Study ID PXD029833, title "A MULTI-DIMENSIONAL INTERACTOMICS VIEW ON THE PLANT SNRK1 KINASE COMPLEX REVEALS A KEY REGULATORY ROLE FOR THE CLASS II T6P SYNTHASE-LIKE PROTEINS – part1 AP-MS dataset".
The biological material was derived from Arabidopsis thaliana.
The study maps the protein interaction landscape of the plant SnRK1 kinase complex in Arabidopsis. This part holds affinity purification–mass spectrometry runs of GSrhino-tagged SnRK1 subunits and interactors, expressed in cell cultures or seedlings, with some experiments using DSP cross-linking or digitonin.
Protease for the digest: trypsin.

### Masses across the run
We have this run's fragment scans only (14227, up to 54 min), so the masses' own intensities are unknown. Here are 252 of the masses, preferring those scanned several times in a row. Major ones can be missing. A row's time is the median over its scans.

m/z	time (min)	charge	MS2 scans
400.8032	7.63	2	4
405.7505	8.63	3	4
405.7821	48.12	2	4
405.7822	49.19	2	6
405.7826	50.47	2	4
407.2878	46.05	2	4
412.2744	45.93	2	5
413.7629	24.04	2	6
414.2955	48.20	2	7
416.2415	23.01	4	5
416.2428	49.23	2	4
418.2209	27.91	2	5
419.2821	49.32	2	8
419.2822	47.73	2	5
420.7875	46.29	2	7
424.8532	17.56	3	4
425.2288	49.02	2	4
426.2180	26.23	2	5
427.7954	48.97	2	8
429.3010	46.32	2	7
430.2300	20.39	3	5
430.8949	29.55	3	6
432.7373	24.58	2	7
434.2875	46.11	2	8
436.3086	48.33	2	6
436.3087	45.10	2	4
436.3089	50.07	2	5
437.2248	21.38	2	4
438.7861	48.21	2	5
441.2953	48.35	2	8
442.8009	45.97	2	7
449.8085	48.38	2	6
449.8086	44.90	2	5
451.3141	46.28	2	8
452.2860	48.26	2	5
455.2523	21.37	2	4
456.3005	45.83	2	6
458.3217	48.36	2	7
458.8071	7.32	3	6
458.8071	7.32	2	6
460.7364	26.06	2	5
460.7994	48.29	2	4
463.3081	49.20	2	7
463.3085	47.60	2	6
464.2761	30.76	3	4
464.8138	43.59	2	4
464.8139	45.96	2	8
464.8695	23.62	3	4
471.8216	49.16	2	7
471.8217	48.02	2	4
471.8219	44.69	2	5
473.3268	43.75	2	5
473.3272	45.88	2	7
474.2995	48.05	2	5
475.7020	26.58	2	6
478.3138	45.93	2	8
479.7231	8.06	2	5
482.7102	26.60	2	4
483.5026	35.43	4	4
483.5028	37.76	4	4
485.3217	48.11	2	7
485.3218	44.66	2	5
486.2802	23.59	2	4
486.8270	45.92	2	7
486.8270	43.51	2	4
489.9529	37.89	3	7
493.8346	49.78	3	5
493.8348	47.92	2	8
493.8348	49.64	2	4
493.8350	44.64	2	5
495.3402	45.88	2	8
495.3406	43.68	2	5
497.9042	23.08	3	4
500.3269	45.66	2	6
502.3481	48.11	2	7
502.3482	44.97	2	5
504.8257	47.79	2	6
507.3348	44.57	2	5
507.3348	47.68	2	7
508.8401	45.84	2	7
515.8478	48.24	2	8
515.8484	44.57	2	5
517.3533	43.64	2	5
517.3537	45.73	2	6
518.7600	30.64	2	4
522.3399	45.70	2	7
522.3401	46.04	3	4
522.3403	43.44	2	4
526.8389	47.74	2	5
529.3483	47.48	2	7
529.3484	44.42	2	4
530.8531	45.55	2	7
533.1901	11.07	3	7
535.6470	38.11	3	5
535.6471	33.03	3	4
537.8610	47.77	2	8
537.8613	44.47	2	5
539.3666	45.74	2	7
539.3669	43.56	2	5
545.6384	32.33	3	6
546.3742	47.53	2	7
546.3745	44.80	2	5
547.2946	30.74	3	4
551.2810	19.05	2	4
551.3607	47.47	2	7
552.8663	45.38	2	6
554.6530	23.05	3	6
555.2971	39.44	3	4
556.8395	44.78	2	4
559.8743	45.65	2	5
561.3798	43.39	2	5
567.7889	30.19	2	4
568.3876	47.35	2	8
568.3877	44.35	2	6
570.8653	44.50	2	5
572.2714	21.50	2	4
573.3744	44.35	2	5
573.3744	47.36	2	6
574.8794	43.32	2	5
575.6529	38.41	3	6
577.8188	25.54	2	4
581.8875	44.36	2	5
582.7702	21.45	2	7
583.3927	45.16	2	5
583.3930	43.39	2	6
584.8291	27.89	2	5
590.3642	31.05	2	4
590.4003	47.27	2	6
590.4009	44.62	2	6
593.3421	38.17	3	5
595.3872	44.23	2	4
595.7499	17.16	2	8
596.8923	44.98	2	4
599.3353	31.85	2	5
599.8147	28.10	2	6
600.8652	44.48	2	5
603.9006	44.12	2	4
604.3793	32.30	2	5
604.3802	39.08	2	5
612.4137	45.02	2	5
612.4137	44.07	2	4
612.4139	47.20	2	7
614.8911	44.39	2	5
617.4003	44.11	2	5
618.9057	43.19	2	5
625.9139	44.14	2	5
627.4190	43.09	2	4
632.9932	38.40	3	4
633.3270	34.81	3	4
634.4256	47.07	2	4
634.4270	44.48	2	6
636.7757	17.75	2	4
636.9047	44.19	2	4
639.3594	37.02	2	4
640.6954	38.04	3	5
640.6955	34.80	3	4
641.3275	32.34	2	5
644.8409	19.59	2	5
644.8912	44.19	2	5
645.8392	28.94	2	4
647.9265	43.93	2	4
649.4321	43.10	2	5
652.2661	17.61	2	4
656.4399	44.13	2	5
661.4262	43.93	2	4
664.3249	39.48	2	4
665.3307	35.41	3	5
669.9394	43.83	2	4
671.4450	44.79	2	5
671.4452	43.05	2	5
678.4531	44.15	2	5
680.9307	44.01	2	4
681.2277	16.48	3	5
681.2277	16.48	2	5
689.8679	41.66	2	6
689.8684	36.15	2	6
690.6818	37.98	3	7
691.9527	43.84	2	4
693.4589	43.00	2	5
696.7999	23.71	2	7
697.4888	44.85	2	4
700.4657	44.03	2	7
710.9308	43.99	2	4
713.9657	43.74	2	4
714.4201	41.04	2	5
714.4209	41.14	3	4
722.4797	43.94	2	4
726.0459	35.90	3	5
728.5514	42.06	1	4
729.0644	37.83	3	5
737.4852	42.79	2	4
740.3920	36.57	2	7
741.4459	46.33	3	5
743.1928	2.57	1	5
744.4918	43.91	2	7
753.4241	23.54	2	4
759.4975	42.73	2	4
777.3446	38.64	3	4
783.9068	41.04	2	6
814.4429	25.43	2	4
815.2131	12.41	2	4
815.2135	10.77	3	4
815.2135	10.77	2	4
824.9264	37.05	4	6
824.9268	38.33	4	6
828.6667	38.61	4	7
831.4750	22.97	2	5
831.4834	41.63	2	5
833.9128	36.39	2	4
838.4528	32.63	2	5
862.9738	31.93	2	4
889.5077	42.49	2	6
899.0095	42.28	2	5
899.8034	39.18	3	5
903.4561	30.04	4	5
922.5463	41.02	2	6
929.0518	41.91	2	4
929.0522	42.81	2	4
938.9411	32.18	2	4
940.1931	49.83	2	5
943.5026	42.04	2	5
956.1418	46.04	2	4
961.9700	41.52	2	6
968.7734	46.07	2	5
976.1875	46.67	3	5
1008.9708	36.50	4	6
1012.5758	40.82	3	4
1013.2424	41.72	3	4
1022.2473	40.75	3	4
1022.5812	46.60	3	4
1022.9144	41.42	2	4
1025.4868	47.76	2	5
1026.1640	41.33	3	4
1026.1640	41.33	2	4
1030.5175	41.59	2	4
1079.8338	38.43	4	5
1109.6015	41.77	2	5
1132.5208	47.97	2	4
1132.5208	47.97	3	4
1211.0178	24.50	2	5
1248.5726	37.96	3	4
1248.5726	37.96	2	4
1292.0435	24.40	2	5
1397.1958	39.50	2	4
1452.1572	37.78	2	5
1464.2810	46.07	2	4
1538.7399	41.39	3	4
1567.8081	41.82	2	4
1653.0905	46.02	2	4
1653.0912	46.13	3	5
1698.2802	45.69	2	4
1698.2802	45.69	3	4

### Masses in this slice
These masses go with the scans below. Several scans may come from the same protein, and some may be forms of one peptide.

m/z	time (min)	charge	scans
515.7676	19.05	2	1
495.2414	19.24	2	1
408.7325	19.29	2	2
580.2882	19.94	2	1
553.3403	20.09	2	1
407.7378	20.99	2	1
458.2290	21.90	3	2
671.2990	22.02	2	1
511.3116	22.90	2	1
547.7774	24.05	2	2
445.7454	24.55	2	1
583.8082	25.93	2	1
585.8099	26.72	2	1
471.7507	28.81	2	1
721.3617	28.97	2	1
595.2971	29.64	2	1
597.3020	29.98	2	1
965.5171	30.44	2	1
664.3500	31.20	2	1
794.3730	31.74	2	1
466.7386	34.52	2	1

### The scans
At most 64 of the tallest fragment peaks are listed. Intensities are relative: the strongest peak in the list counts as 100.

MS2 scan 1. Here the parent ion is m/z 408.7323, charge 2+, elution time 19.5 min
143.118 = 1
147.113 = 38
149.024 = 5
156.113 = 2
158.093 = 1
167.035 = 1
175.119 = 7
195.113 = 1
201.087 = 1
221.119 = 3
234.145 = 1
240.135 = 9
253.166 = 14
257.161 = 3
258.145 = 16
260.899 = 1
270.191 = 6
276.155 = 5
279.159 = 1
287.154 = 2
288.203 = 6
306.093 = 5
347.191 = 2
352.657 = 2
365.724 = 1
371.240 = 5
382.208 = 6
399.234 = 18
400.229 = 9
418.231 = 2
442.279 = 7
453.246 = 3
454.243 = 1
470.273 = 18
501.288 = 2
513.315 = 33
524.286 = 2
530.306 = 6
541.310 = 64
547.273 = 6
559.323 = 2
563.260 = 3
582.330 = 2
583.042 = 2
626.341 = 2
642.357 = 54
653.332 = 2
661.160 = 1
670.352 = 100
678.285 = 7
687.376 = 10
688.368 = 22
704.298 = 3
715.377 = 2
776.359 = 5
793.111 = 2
Peptide: LREAAEK
Estimated confidence: firm, 99%
Protein: Heat shock 70 kDa protein 10, mitochondrial (HSP70-10, Q9LDZ0) (or a close relative)
Identified fragments:
147.113: y1
276.155: y2
347.191: y3
418.231: y4
547.273: y5
270.191: b2
399.234: b3
470.273: b4
541.310: b5
670.352: b6
258.145: y2-H2O
253.166: b2-NH3
382.208: b3-NH3
453.246: b4-NH3
524.286: b5-NH3
653.332: b6-NH3
371.240: a3
442.279: a4
513.315: a5
642.357: a6
201.087: int(EA)

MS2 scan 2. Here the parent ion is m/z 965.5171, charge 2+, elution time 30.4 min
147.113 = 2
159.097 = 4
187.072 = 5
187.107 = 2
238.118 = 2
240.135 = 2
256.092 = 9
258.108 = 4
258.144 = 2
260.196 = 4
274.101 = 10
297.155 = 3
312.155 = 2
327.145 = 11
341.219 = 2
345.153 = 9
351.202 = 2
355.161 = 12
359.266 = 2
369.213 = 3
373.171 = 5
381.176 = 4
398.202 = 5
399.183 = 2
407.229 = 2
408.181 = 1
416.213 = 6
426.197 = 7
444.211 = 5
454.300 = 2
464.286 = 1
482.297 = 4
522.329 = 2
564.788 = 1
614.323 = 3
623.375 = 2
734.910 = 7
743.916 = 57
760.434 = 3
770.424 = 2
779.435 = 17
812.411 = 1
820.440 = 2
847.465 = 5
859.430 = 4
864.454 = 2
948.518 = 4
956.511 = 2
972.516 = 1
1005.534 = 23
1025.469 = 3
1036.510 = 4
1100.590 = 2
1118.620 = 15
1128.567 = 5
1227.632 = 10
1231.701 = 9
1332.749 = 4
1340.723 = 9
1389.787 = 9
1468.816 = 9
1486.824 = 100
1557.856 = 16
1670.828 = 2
Peptide: GESVAPGTLLGTSHTYVIK
Estimated confidence: firm, 99%
Protein: Proline-rich spliceosome-associated (PSP) family protein (At4g21660, A0A1P8B4Y6)
Identified fragments:
147.113: y1
260.196: y2
359.266: y3
522.329: y4
623.375: y5
760.434: y6
847.465: y7
948.518: y8
1005.534: y9
1118.620: y10
1231.701: y11
1332.749: y12
1486.824: y14
743.916: y14++
1557.856: y15
779.435: y15++
187.072: b2
274.101: b3
373.171: b4
444.211: b5
812.411: b9
1670.828: b17
1468.816: y14-H2O
734.910: y14-H2O++
770.424: y15-H2O++
256.092: b3-H2O
355.161: b4-H2O
426.197: b5-H2O
416.213: a5
956.511: prec-H2O++
187.107: int(SV)
240.135: int(SVA-H2O)
258.144: int(SVA)
369.213: int(PGTL)
482.297: int(PGTLL)

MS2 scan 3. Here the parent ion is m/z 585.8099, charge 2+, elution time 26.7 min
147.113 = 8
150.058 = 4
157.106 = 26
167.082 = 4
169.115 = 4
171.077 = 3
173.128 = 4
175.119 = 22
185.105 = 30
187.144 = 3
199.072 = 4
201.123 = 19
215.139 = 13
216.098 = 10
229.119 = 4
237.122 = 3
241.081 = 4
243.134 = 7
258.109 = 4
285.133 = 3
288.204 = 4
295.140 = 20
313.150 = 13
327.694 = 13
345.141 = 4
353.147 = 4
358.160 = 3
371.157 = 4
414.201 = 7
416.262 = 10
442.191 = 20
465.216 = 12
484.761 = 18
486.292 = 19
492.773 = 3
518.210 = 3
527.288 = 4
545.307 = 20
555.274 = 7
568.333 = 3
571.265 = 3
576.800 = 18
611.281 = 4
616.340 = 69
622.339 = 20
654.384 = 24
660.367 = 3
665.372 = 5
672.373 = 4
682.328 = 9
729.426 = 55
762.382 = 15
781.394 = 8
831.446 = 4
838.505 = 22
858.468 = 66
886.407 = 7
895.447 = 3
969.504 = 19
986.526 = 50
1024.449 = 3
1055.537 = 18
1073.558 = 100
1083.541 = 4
Peptide: PSQELAEQLR
Estimated confidence: firm, 99%
Protein: Midasin (MDN1, A0A1P8AUY4)
Identified fragments:
175.119: y1
288.204: y2
416.262: y3
545.307: y4
616.340: y5
729.426: y6
858.468: y7
986.526: y8
1073.558: y9
313.150: b3
442.191: b4
555.274: b5
527.288: y4-H2O
969.504: y8-NH3
484.761: y8-H2O++
167.082: b2-H2O
295.140: b3-H2O
414.201: a4
576.800: prec-H2O++
215.139: int(EL-CO)
216.098: int(SQ)
243.134: int(EL)
258.109: int(QE)
345.141: int(SQE)

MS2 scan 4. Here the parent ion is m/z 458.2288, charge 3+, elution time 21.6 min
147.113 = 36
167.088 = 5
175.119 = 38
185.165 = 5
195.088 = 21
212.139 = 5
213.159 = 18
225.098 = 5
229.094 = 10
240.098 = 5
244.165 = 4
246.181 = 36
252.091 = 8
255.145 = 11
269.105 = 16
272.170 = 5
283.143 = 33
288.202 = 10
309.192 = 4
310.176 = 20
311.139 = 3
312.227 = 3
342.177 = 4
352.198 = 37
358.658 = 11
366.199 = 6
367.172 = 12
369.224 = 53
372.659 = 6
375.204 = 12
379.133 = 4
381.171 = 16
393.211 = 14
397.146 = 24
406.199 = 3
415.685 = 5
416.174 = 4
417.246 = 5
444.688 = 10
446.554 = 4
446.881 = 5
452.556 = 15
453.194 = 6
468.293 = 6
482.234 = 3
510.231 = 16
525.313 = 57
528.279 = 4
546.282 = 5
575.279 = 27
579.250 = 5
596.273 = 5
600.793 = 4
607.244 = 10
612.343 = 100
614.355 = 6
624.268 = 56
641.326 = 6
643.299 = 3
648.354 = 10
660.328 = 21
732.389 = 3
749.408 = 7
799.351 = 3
Peptide: HGSDLNHSGVPPR
Estimated confidence: firm, 99%
Protein: RNA-binding protein-like protein (At4g28990, F4JM55)
Identified fragments:
175.119: y1
272.170: y2
369.224: y3
468.293: y4
525.313: y5
612.343: y6
749.408: y7
375.204: y7++
546.282: y10++
195.088: b2
397.146: b4
510.231: b5
624.268: b6
381.171: b7++
453.194: b9++
255.145: y2-NH3
352.198: y3-NH3
732.389: y7-NH3
366.199: y7-H2O++
379.133: b4-H2O
607.244: b6-NH3
372.659: b7-NH3++
415.685: b8-H2O++
416.174: b8-NH3++
444.688: b9-NH3++
482.234: a5
452.556: prec-NH3+++
225.098: int(HS)

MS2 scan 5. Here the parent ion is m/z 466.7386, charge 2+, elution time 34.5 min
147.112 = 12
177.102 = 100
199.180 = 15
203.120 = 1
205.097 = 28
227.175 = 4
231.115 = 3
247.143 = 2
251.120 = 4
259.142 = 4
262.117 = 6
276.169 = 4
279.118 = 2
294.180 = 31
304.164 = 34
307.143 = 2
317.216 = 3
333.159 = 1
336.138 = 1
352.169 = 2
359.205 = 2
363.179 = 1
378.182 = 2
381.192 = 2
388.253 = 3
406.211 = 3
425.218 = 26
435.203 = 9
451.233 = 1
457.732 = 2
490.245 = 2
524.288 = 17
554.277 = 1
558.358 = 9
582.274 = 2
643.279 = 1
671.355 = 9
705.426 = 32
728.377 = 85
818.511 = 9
Peptide: GFGFVMFK
Estimated confidence: firm, 99%
Protein: UBP1-associated proteins 1A (UBA1A, Q9SHZ6)
Identified fragments:
147.112: y1
294.180: y2
425.218: y3
524.288: y4
671.355: y5
728.377: y6
205.097: b2
262.117: b3
276.169: y2-H2O
490.245: b5-H2O
177.102: a2
457.732: prec-H2O++
203.120: int(VM-CO)
231.115: int(VM)
247.143: int(FV)
304.164: int(GFV)
378.182: int(FVM)
435.203: int(GFVM)
451.233: int(FGFV)

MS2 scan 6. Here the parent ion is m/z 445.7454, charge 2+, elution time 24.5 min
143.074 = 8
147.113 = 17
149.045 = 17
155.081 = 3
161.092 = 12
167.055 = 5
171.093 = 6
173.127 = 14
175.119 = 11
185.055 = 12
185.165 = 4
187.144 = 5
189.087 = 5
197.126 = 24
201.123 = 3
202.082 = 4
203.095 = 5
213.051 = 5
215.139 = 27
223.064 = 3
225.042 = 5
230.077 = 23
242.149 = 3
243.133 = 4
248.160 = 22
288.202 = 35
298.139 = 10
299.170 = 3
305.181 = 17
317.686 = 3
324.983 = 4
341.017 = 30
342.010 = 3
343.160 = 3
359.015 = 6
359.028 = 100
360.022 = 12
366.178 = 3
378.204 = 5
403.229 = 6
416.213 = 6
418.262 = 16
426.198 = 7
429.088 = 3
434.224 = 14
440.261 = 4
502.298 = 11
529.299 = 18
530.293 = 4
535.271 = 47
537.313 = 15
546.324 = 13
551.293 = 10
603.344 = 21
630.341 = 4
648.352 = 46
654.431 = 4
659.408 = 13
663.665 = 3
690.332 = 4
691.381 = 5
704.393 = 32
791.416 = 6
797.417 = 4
Peptide: EILTEGTK
Estimated confidence: firm, 99%
Protein: Ribosome biogenesis regulatory protein homolog (At2g37990, Q9SH88)
Identified fragments:
147.113: y1
248.160: y2
305.181: y3
434.224: y4
535.271: y5
648.352: y6
243.133: b2
416.213: y4-H2O
630.341: y6-H2O
215.139: a2

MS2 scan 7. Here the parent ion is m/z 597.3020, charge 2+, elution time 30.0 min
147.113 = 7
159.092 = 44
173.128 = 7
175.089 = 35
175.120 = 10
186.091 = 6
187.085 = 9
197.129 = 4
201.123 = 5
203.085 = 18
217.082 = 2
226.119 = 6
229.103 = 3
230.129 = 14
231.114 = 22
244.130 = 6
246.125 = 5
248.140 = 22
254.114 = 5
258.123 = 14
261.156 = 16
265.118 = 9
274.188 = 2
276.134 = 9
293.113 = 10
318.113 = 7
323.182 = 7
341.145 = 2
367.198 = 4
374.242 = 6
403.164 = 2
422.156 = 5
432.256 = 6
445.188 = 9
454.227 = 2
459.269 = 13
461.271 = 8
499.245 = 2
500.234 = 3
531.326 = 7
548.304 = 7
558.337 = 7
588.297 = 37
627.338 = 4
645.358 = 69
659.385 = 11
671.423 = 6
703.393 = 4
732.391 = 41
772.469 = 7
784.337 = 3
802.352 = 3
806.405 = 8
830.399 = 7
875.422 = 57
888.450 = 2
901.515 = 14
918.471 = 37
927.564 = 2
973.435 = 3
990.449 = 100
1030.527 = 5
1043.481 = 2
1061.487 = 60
Peptide: QFWSPSSINK
Estimated confidence: firm, 99%
Protein: Protein-L-isoaspartate O-methyltransferase 1 (PIMT1, Q42539)
Identified fragments:
147.113: y1
261.156: y2
374.242: y3
461.271: y4
548.304: y5
645.358: y6
323.182: y6++
732.391: y7
918.471: y8
276.134: b2
244.130: y2-NH3
627.338: y6-H2O
258.123: b2-H2O
445.188: b3-NH3
802.352: b7-H2O
248.140: a2
588.297: prec-H2O++
159.092: Imm-W

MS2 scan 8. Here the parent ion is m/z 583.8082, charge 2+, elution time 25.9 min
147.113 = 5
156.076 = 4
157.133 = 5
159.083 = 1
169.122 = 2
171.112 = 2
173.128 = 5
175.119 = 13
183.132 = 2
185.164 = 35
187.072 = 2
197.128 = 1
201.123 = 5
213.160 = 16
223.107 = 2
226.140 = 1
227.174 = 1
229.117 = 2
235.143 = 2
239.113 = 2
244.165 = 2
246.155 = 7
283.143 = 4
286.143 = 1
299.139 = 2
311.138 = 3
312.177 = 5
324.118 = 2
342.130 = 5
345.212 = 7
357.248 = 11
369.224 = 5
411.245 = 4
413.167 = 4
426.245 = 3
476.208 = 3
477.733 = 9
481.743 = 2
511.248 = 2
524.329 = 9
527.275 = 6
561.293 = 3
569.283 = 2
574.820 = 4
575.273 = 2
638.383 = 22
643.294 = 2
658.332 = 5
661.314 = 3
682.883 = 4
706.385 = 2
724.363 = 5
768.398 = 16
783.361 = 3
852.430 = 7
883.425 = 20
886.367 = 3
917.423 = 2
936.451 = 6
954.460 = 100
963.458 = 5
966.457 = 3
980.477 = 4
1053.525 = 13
Peptide: IVADEDLVHR
Estimated confidence: good, 90%
Protein: UBP1-associated protein 2B (UBA2B, O80678)
Identified fragments:
175.119: y1
312.177: y2
411.245: y3
524.329: y4
768.398: y6
883.425: y7
954.460: y8
477.733: y8++
1053.525: y9
213.160: b2
643.294: b6
936.451: y8-H2O
185.164: a2
171.112: int(VA)
187.072: int(AD)
201.123: int(DL-CO)
229.117: int(DL)

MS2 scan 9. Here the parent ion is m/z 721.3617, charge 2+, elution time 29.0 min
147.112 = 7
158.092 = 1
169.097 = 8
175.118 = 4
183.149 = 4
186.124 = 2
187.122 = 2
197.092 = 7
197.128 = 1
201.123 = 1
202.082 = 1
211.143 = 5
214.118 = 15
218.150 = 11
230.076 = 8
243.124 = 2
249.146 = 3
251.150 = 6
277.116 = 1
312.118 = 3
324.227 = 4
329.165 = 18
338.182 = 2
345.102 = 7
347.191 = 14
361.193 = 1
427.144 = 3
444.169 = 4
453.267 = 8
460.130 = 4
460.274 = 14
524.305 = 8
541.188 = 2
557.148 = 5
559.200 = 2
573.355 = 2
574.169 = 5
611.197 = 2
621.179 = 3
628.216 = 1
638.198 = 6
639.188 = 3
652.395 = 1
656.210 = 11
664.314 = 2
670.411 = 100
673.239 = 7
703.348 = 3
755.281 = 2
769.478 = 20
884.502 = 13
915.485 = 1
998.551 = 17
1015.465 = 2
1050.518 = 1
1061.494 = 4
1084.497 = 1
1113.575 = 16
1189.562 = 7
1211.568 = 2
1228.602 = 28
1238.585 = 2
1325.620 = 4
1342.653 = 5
Peptide: VNDDNDVPIIEAK
Estimated confidence: firm, 99%
Protein: Ribosome biogenesis regulatory protein homolog (At2g37990, Q9SH88)
Identified fragments:
147.112: y1
218.150: y2
347.191: y3
460.274: y4
573.355: y5
670.411: y6
769.478: y7
884.502: y8
998.551: y9
1113.575: y10
1228.602: y11
1342.653: y12
214.118: b2
444.169: b4
673.239: b6
201.123: y2-NH3
652.395: y6-H2O
1211.568: y11-NH3
1325.620: y12-NH3
197.092: b2-NH3
312.118: b3-NH3
427.144: b4-NH3
541.188: b5-NH3
656.210: b6-NH3
755.281: b7-NH3
186.124: a2
183.149: int(PI-CO)
197.128: int(VP)
202.082: int(ND-CO)
211.143: int(PI)
230.076: int(ND)
324.227: int(PII)
345.102: int(NDD)
453.267: int(PIIE)
460.130: int(DDND)
524.305: int(PIIEA)

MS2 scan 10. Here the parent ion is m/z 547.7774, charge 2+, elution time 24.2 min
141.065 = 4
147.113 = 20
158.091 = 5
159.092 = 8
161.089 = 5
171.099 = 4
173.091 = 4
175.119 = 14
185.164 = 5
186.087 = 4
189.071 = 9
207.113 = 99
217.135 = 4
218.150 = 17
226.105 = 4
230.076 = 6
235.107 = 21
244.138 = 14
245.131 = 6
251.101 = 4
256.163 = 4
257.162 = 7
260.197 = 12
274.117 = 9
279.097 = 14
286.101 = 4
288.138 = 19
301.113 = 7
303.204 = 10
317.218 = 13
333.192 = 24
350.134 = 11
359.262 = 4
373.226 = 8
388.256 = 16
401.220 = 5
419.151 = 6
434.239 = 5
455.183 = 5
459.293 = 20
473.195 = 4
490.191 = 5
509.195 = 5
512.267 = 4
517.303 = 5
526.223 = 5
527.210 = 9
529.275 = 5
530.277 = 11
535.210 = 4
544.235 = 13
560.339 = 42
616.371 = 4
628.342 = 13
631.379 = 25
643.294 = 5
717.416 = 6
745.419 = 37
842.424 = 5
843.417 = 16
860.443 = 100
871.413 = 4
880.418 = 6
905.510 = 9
Peptide: AYDNAVSAVGK
Estimated confidence: firm, 99%
Protein: Emb2734 (AXX17_At5g19740, A0A178UQ41)
Identified fragments:
147.113: y1
303.204: y3
560.339: y6
631.379: y7
745.419: y8
860.443: y9
512.267: y10++
235.107: b2
350.134: b3
535.210: b5
842.424: y9-H2O
843.417: y9-NH3
207.113: a2
158.091: int(NA-CO)
186.087: int(NA)
230.076: int(DN)
251.101: int(YD-CO)
279.097: int(YD)
301.113: int(DNA)

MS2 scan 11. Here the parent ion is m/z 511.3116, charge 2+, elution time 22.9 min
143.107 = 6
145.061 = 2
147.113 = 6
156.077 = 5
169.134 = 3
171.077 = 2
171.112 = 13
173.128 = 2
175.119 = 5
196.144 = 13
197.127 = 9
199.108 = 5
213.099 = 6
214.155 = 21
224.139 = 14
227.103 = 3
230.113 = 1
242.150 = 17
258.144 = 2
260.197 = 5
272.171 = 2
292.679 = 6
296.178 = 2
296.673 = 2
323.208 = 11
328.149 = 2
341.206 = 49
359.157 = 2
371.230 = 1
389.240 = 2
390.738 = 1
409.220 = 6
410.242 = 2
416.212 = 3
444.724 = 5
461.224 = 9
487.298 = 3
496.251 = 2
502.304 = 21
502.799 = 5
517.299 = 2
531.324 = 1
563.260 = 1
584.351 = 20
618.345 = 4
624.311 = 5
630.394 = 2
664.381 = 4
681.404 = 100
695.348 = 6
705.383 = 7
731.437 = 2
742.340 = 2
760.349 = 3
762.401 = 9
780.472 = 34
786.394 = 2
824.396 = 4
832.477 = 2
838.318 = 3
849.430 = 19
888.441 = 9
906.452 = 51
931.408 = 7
Peptide: QIVPPSKPR
Estimated confidence: firm, 99%
Protein: hypothetical protein (AT9943_LOCUS19557, A0A7G2FF39)
Identified fragments:
175.119: y1
272.171: y2
487.298: y4
584.351: y5
292.679: y5++
681.404: y6
341.206: y6++
780.472: y7
390.738: y7++
242.150: b2
664.381: y6-NH3
224.139: b2-H2O
323.208: b3-H2O
214.155: a2
502.304: prec-H2O++
502.799: prec-NH3++
169.134: int(VP-CO)
197.127: int(VP)
410.242: int(PPSK)
Another precursor seems to contribute: IGSGSTQEIK (2+, m/z 510.27): y1 147.113, b2 171.112, b3 258.144, y2 260.197, y3 389.240, y4 517.299, y5 618.345, b8 760.349, y7 762.401, y8 849.430, y9 906.452

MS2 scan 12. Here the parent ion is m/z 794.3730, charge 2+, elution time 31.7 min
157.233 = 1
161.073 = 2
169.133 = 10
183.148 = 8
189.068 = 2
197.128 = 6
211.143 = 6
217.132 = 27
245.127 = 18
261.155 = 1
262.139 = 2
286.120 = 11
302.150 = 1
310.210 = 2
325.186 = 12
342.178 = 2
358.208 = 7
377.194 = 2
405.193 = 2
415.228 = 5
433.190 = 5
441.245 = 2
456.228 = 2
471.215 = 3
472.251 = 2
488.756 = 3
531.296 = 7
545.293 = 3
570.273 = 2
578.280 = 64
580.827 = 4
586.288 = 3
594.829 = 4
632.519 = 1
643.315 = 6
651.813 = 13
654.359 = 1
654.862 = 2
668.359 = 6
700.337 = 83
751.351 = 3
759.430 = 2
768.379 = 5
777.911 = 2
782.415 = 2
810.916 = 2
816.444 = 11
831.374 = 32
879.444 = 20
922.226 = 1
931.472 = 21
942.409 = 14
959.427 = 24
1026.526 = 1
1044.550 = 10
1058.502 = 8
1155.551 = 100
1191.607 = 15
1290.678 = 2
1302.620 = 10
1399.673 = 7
Peptide: GMPFPVQMGGGGGGPGGK
Estimated confidence: firm, 99%
Protein: Heavy metal-associated isoprenylated plant protein 33 (HIPP33, F4JZL7)
Identified fragments:
261.155: y3
358.208: y4
415.228: y5
472.251: y6
586.288: y8
643.315: y9
700.337: y10
831.374: y11
959.427: y12
1058.502: y13
1155.551: y14
578.280: y14++
1302.620: y15
651.813: y15++
1399.673: y16
189.068: b2
286.120: b3
433.190: b4
942.409: y12-NH3
161.073: a2
405.193: a4
169.133: int(PV-CO)
197.128: int(PV)
217.132: int(PF-CO)
245.127: int(PF)
325.186: int(PVQ)
342.178: int(PFP)
441.245: int(PFPV)
456.228: int(PVQM)
Another precursor seems to contribute: YGRPGGYKPIVFINGPVSTLDK (3+, m/z 793.43): y2 262.139, b3 377.194, b7 751.351, y8 816.444, b8 879.444

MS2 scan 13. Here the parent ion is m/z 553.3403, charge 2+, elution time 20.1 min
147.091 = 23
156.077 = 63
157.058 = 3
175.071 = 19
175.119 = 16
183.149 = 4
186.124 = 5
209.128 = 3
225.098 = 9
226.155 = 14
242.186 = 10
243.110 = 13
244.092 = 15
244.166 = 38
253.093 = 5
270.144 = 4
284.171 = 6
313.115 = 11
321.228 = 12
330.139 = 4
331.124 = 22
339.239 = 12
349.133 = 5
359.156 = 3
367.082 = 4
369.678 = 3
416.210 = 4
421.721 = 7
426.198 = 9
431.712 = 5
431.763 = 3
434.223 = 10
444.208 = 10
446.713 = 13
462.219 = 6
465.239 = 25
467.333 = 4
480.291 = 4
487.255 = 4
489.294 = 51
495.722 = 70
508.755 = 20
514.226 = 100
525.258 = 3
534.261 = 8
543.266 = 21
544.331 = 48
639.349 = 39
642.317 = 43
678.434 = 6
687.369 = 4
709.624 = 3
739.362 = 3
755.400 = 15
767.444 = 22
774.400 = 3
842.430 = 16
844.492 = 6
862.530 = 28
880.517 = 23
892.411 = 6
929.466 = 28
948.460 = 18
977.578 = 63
Peptide: KPLKPNPSPK
Estimated confidence: firm, 99%
Protein: XS domain-containing protein (AN1_LOCUS13693, A0A654F9M3)
Identified fragments:
244.166: y2
639.349: y6
767.444: y7
880.517: y8
977.578: y9
489.294: y9++
226.155: b2
339.239: b3
467.333: b4
678.434: b6
862.530: b8
431.763: b8++
480.291: b9++
209.128: b2-NH3
321.228: b3-H2O
844.492: b8-H2O
544.331: prec-H2O++

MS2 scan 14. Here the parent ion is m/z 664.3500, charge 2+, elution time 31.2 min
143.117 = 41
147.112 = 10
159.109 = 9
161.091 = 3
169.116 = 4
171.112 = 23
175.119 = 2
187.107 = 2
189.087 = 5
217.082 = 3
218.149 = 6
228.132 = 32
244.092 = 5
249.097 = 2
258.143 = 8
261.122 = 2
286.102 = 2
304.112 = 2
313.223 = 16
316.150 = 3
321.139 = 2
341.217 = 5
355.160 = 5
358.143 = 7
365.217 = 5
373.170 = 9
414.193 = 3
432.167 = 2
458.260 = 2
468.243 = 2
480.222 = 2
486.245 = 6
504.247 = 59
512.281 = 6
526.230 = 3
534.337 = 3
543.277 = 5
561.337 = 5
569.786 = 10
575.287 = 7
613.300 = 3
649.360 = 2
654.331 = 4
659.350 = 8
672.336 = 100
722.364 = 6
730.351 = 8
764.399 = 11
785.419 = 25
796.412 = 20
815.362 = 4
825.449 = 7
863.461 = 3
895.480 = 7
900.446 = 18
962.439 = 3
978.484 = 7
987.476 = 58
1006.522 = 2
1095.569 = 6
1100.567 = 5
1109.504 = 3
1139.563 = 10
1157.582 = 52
Peptide: AVGLSDIPAPMEK
Estimated confidence: firm, 99%
Protein: Uncharacterized protein (AN1_LOCUS17275, A0A654FLZ1)
Identified fragments:
147.112: y1
504.247: y4
575.287: y5
672.336: y6
785.419: y7
900.446: y8
987.476: y9
1100.567: y10
1157.582: y11
171.112: b2
228.132: b3
341.217: b4
543.277: b6
258.143: y2-H2O
654.331: y6-H2O
1139.563: y11-H2O
143.117: a2
313.223: a4
316.150: int(LSD)
358.143: int(PME)
373.170: int(GLSD)
526.230: int(PAPME)

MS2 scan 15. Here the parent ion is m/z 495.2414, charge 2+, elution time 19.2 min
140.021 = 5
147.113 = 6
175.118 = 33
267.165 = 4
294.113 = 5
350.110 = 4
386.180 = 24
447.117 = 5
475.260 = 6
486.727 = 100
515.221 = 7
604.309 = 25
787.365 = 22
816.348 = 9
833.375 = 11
Peptide: RNDENSVR
Estimated confidence: firm, 98%
Protein: Eukaryotic translation initiation factor 3 subunit G (Q9C5Y9)
Identified fragments:
175.118: y1
475.260: y4
604.309: y5
833.375: y7
386.180: b3
515.221: b4
816.348: y7-NH3
486.727: prec-NH3++

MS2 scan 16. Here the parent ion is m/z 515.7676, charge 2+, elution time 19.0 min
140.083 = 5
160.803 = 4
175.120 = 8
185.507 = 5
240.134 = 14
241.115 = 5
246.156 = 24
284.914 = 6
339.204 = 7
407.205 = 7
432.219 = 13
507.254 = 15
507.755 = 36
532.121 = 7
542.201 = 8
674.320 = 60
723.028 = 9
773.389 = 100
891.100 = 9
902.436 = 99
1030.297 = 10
Peptide: KEVNQGEAR
Estimated confidence: firm, 99%
Protein: Protein ENHANCER OF LHP1 1 (EOL1, F4JF14)
Identified fragments:
175.120: y1
246.156: y2
432.219: y4
674.320: y6
773.389: y7
902.436: y8
240.134: b2-H2O
241.115: b2-NH3
339.204: b3-H2O
507.254: prec-NH3++

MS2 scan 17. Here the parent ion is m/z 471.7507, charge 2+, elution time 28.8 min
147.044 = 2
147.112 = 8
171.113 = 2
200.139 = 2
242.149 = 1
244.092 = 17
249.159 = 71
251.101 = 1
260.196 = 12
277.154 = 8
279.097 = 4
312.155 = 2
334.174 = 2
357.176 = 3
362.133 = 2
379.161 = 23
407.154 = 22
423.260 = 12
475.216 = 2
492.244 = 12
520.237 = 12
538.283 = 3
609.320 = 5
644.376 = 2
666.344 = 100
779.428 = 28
Peptide: YIGYDALK
Estimated confidence: tentative, 45%
Runners-up: YIDQYLK (tentative, 40%)
More than one sequence is compatible with the scan.
Identified fragments, taking the likeliest candidate:
147.112: y1
260.196: y2
609.320: y5
666.344: y6
779.428: y7
277.154: b2
334.174: b3
249.159: a2
171.113: int(IG)
251.101: int(YD-CO)
279.097: int(YD)
407.154: int(GYDA)

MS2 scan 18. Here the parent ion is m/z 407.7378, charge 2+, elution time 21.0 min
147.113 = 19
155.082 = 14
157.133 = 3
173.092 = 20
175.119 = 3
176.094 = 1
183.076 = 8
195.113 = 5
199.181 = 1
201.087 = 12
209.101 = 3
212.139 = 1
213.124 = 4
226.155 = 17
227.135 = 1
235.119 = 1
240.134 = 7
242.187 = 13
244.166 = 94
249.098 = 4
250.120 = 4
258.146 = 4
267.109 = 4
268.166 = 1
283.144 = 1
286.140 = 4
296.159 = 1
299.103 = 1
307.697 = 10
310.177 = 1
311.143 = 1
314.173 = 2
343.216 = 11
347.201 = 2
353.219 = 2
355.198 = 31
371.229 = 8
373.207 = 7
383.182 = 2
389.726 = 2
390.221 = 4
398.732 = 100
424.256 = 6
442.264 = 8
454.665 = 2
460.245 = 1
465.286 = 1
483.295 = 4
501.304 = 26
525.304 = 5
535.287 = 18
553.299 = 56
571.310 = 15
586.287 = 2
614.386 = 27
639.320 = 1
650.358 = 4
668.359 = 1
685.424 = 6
Peptide: EALKEPK
Estimated confidence: firm, 99%
Protein: UBP1-associated proteins 1A (UBA1A, Q9SHZ6)
Identified fragments:
147.113: y1
244.166: y2
373.207: y3
501.304: y4
614.386: y5
307.697: y5++
685.424: y6
343.216: y6++
201.087: b2
314.173: b3
442.264: b4
571.310: b5
668.359: b6
226.155: y2-H2O
355.198: y3-H2O
483.295: y4-H2O
183.076: b2-H2O
296.159: b3-H2O
424.256: b4-H2O
213.124: b4-NH3++
553.299: b5-H2O
650.358: b6-H2O
173.092: a2
398.732: prec-H2O++
240.134: int(KE-H2O)
242.187: int(LK)
258.146: int(KE)
353.219: int(LKE-H2O)
371.229: int(LKE)

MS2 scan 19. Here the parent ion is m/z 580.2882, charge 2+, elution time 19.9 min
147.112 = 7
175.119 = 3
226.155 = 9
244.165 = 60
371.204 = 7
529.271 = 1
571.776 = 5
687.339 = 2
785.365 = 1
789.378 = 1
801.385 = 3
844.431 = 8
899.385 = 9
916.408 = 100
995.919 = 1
Peptide: RVDASASNDPK
Estimated confidence: firm, 99%
Protein: DEAD-box ATP-dependent RNA helicase 18 (RH18, Q9FLB0)
Identified fragments:
147.112: y1
244.165: y2
789.378: y8
371.204: b3
529.271: b5
687.339: b7
801.385: b8
916.408: b9
226.155: y2-H2O
899.385: b9-NH3
571.776: prec-NH3++

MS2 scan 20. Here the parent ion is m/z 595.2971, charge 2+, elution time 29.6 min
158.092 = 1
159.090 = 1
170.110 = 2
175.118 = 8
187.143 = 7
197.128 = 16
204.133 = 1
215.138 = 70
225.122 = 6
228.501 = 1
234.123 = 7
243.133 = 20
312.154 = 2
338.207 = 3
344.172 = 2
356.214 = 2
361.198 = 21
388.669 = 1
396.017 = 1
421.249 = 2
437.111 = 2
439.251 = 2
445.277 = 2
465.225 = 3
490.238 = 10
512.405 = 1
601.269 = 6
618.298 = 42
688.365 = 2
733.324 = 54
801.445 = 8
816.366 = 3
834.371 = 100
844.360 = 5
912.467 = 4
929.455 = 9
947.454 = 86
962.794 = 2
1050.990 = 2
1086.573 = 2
Peptide: EILTDQEWR
Estimated confidence: firm, 99%
Protein: Chaperone DnaJ-domain superfamily protein (At5g22080, Q9C580)
Identified fragments:
175.118: y1
361.198: y2
490.238: y3
618.298: y4
733.324: y5
834.371: y6
947.454: y7
243.133: b2
356.214: b3
158.092: y1-NH3
344.172: y2-NH3
601.269: y4-NH3
816.366: y6-H2O
465.225: y7-H2O++
225.122: b2-H2O
338.207: b3-H2O
439.251: b4-H2O
215.138: a2
159.090: Imm-W

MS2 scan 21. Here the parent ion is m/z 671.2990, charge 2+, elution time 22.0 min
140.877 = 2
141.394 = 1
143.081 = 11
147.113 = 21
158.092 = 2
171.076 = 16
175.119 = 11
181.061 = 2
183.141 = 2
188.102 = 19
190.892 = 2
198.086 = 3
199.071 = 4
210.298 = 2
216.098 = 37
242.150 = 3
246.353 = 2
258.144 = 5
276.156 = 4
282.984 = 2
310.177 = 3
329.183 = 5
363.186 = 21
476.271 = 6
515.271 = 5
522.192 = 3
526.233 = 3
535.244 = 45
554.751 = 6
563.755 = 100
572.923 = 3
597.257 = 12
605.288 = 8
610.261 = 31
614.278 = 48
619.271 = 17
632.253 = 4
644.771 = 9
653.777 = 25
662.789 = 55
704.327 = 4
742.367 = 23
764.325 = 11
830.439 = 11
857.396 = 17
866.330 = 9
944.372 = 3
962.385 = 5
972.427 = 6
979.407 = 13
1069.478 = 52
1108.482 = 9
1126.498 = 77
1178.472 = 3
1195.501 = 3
Peptide: NTGPDDHEISEK
Estimated confidence: firm, 99%
Protein: Acetyl-CoA carboxylase 2 (ACC2, F4I1L3)
Identified fragments:
147.113: y1
276.156: y2
363.186: y3
476.271: y4
742.367: y6
857.396: y7
972.427: y8
1069.478: y9
535.244: y9++
1126.498: y10
563.755: y10++
614.278: y11++
216.098: b2
866.330: b8
979.407: b9
1195.501: b11
258.144: y2-H2O
526.233: y9-H2O++
1108.482: y10-H2O
554.751: y10-H2O++
198.086: b2-H2O
199.071: b2-NH3
962.385: b9-NH3
1178.472: b11-NH3
188.102: a2
662.789: prec-NH3++

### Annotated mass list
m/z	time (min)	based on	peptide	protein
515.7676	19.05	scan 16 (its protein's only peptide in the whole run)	KEVNQGEAR	EOL1 (rests on one peptide)
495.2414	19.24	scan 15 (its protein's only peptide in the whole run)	RNDENSVR	Eukaryotic translation initiation factor 3 subunit G (Q9C5Y9) (rests on one peptide)
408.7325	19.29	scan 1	LREAAEK	HSP70-10 (or a close relative)
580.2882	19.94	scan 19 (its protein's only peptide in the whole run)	RVDASASNDPK	RH18 (rests on one peptide)
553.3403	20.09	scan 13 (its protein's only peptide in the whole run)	KPLKPNPSPK	XS domain-containing protein (A0A654F9M3) (rests on one peptide)
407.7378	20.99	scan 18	EALKEPK	UBA1A
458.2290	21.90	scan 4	HGSDLNHSGVPPR	RNA-binding protein-like protein (F4JM55)
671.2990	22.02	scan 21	NTGPDDHEISEK	ACC2
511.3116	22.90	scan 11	QIVPPSKPR	hypothetical protein (A0A7G2FF39)
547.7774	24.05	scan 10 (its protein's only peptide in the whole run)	AYDNAVSAVGK	Emb2734 (A0A178UQ41) (rests on one peptide)
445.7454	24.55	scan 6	EILTEGTK	At2g37990
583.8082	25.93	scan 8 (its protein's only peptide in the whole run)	IVADEDLVHR	UBA2B (rests on one peptide)
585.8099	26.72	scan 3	PSQELAEQLR	MDN1
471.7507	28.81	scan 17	YIGYDALK (only a guess)	-
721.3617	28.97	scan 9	VNDDNDVPIIEAK	At2g37990
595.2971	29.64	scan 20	EILTDQEWR	Chaperone DnaJ-domain superfamily protein (Q9C580)
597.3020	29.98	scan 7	QFWSPSSINK	PIMT1
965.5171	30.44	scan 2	GESVAPGTLLGTSHTYVIK	Proline-rich spliceosome-associated (PSP) family protein (A0A1P8B4Y6)
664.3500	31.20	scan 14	AVGLSDIPAPMEK	Uncharacterized protein (A0A654FLZ1)
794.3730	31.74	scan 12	GMPFPVQMGGGGGGPGGK	HIPP33
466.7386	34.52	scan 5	GFGFVMFK	UBA1A

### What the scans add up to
- Scans 5 and 18: 2 peptides of UBP1-associated proteins 1A (UBA1A, Q9SHZ6). These scans cover residues 146-153 and 160-166 of its 343 residues.
- Scans 6 and 9: 2 peptides of Ribosome biogenesis regulatory protein homolog (At2g37990, Q9SH88). These scans cover residues 40-47 and 129-141 of its 318 residues.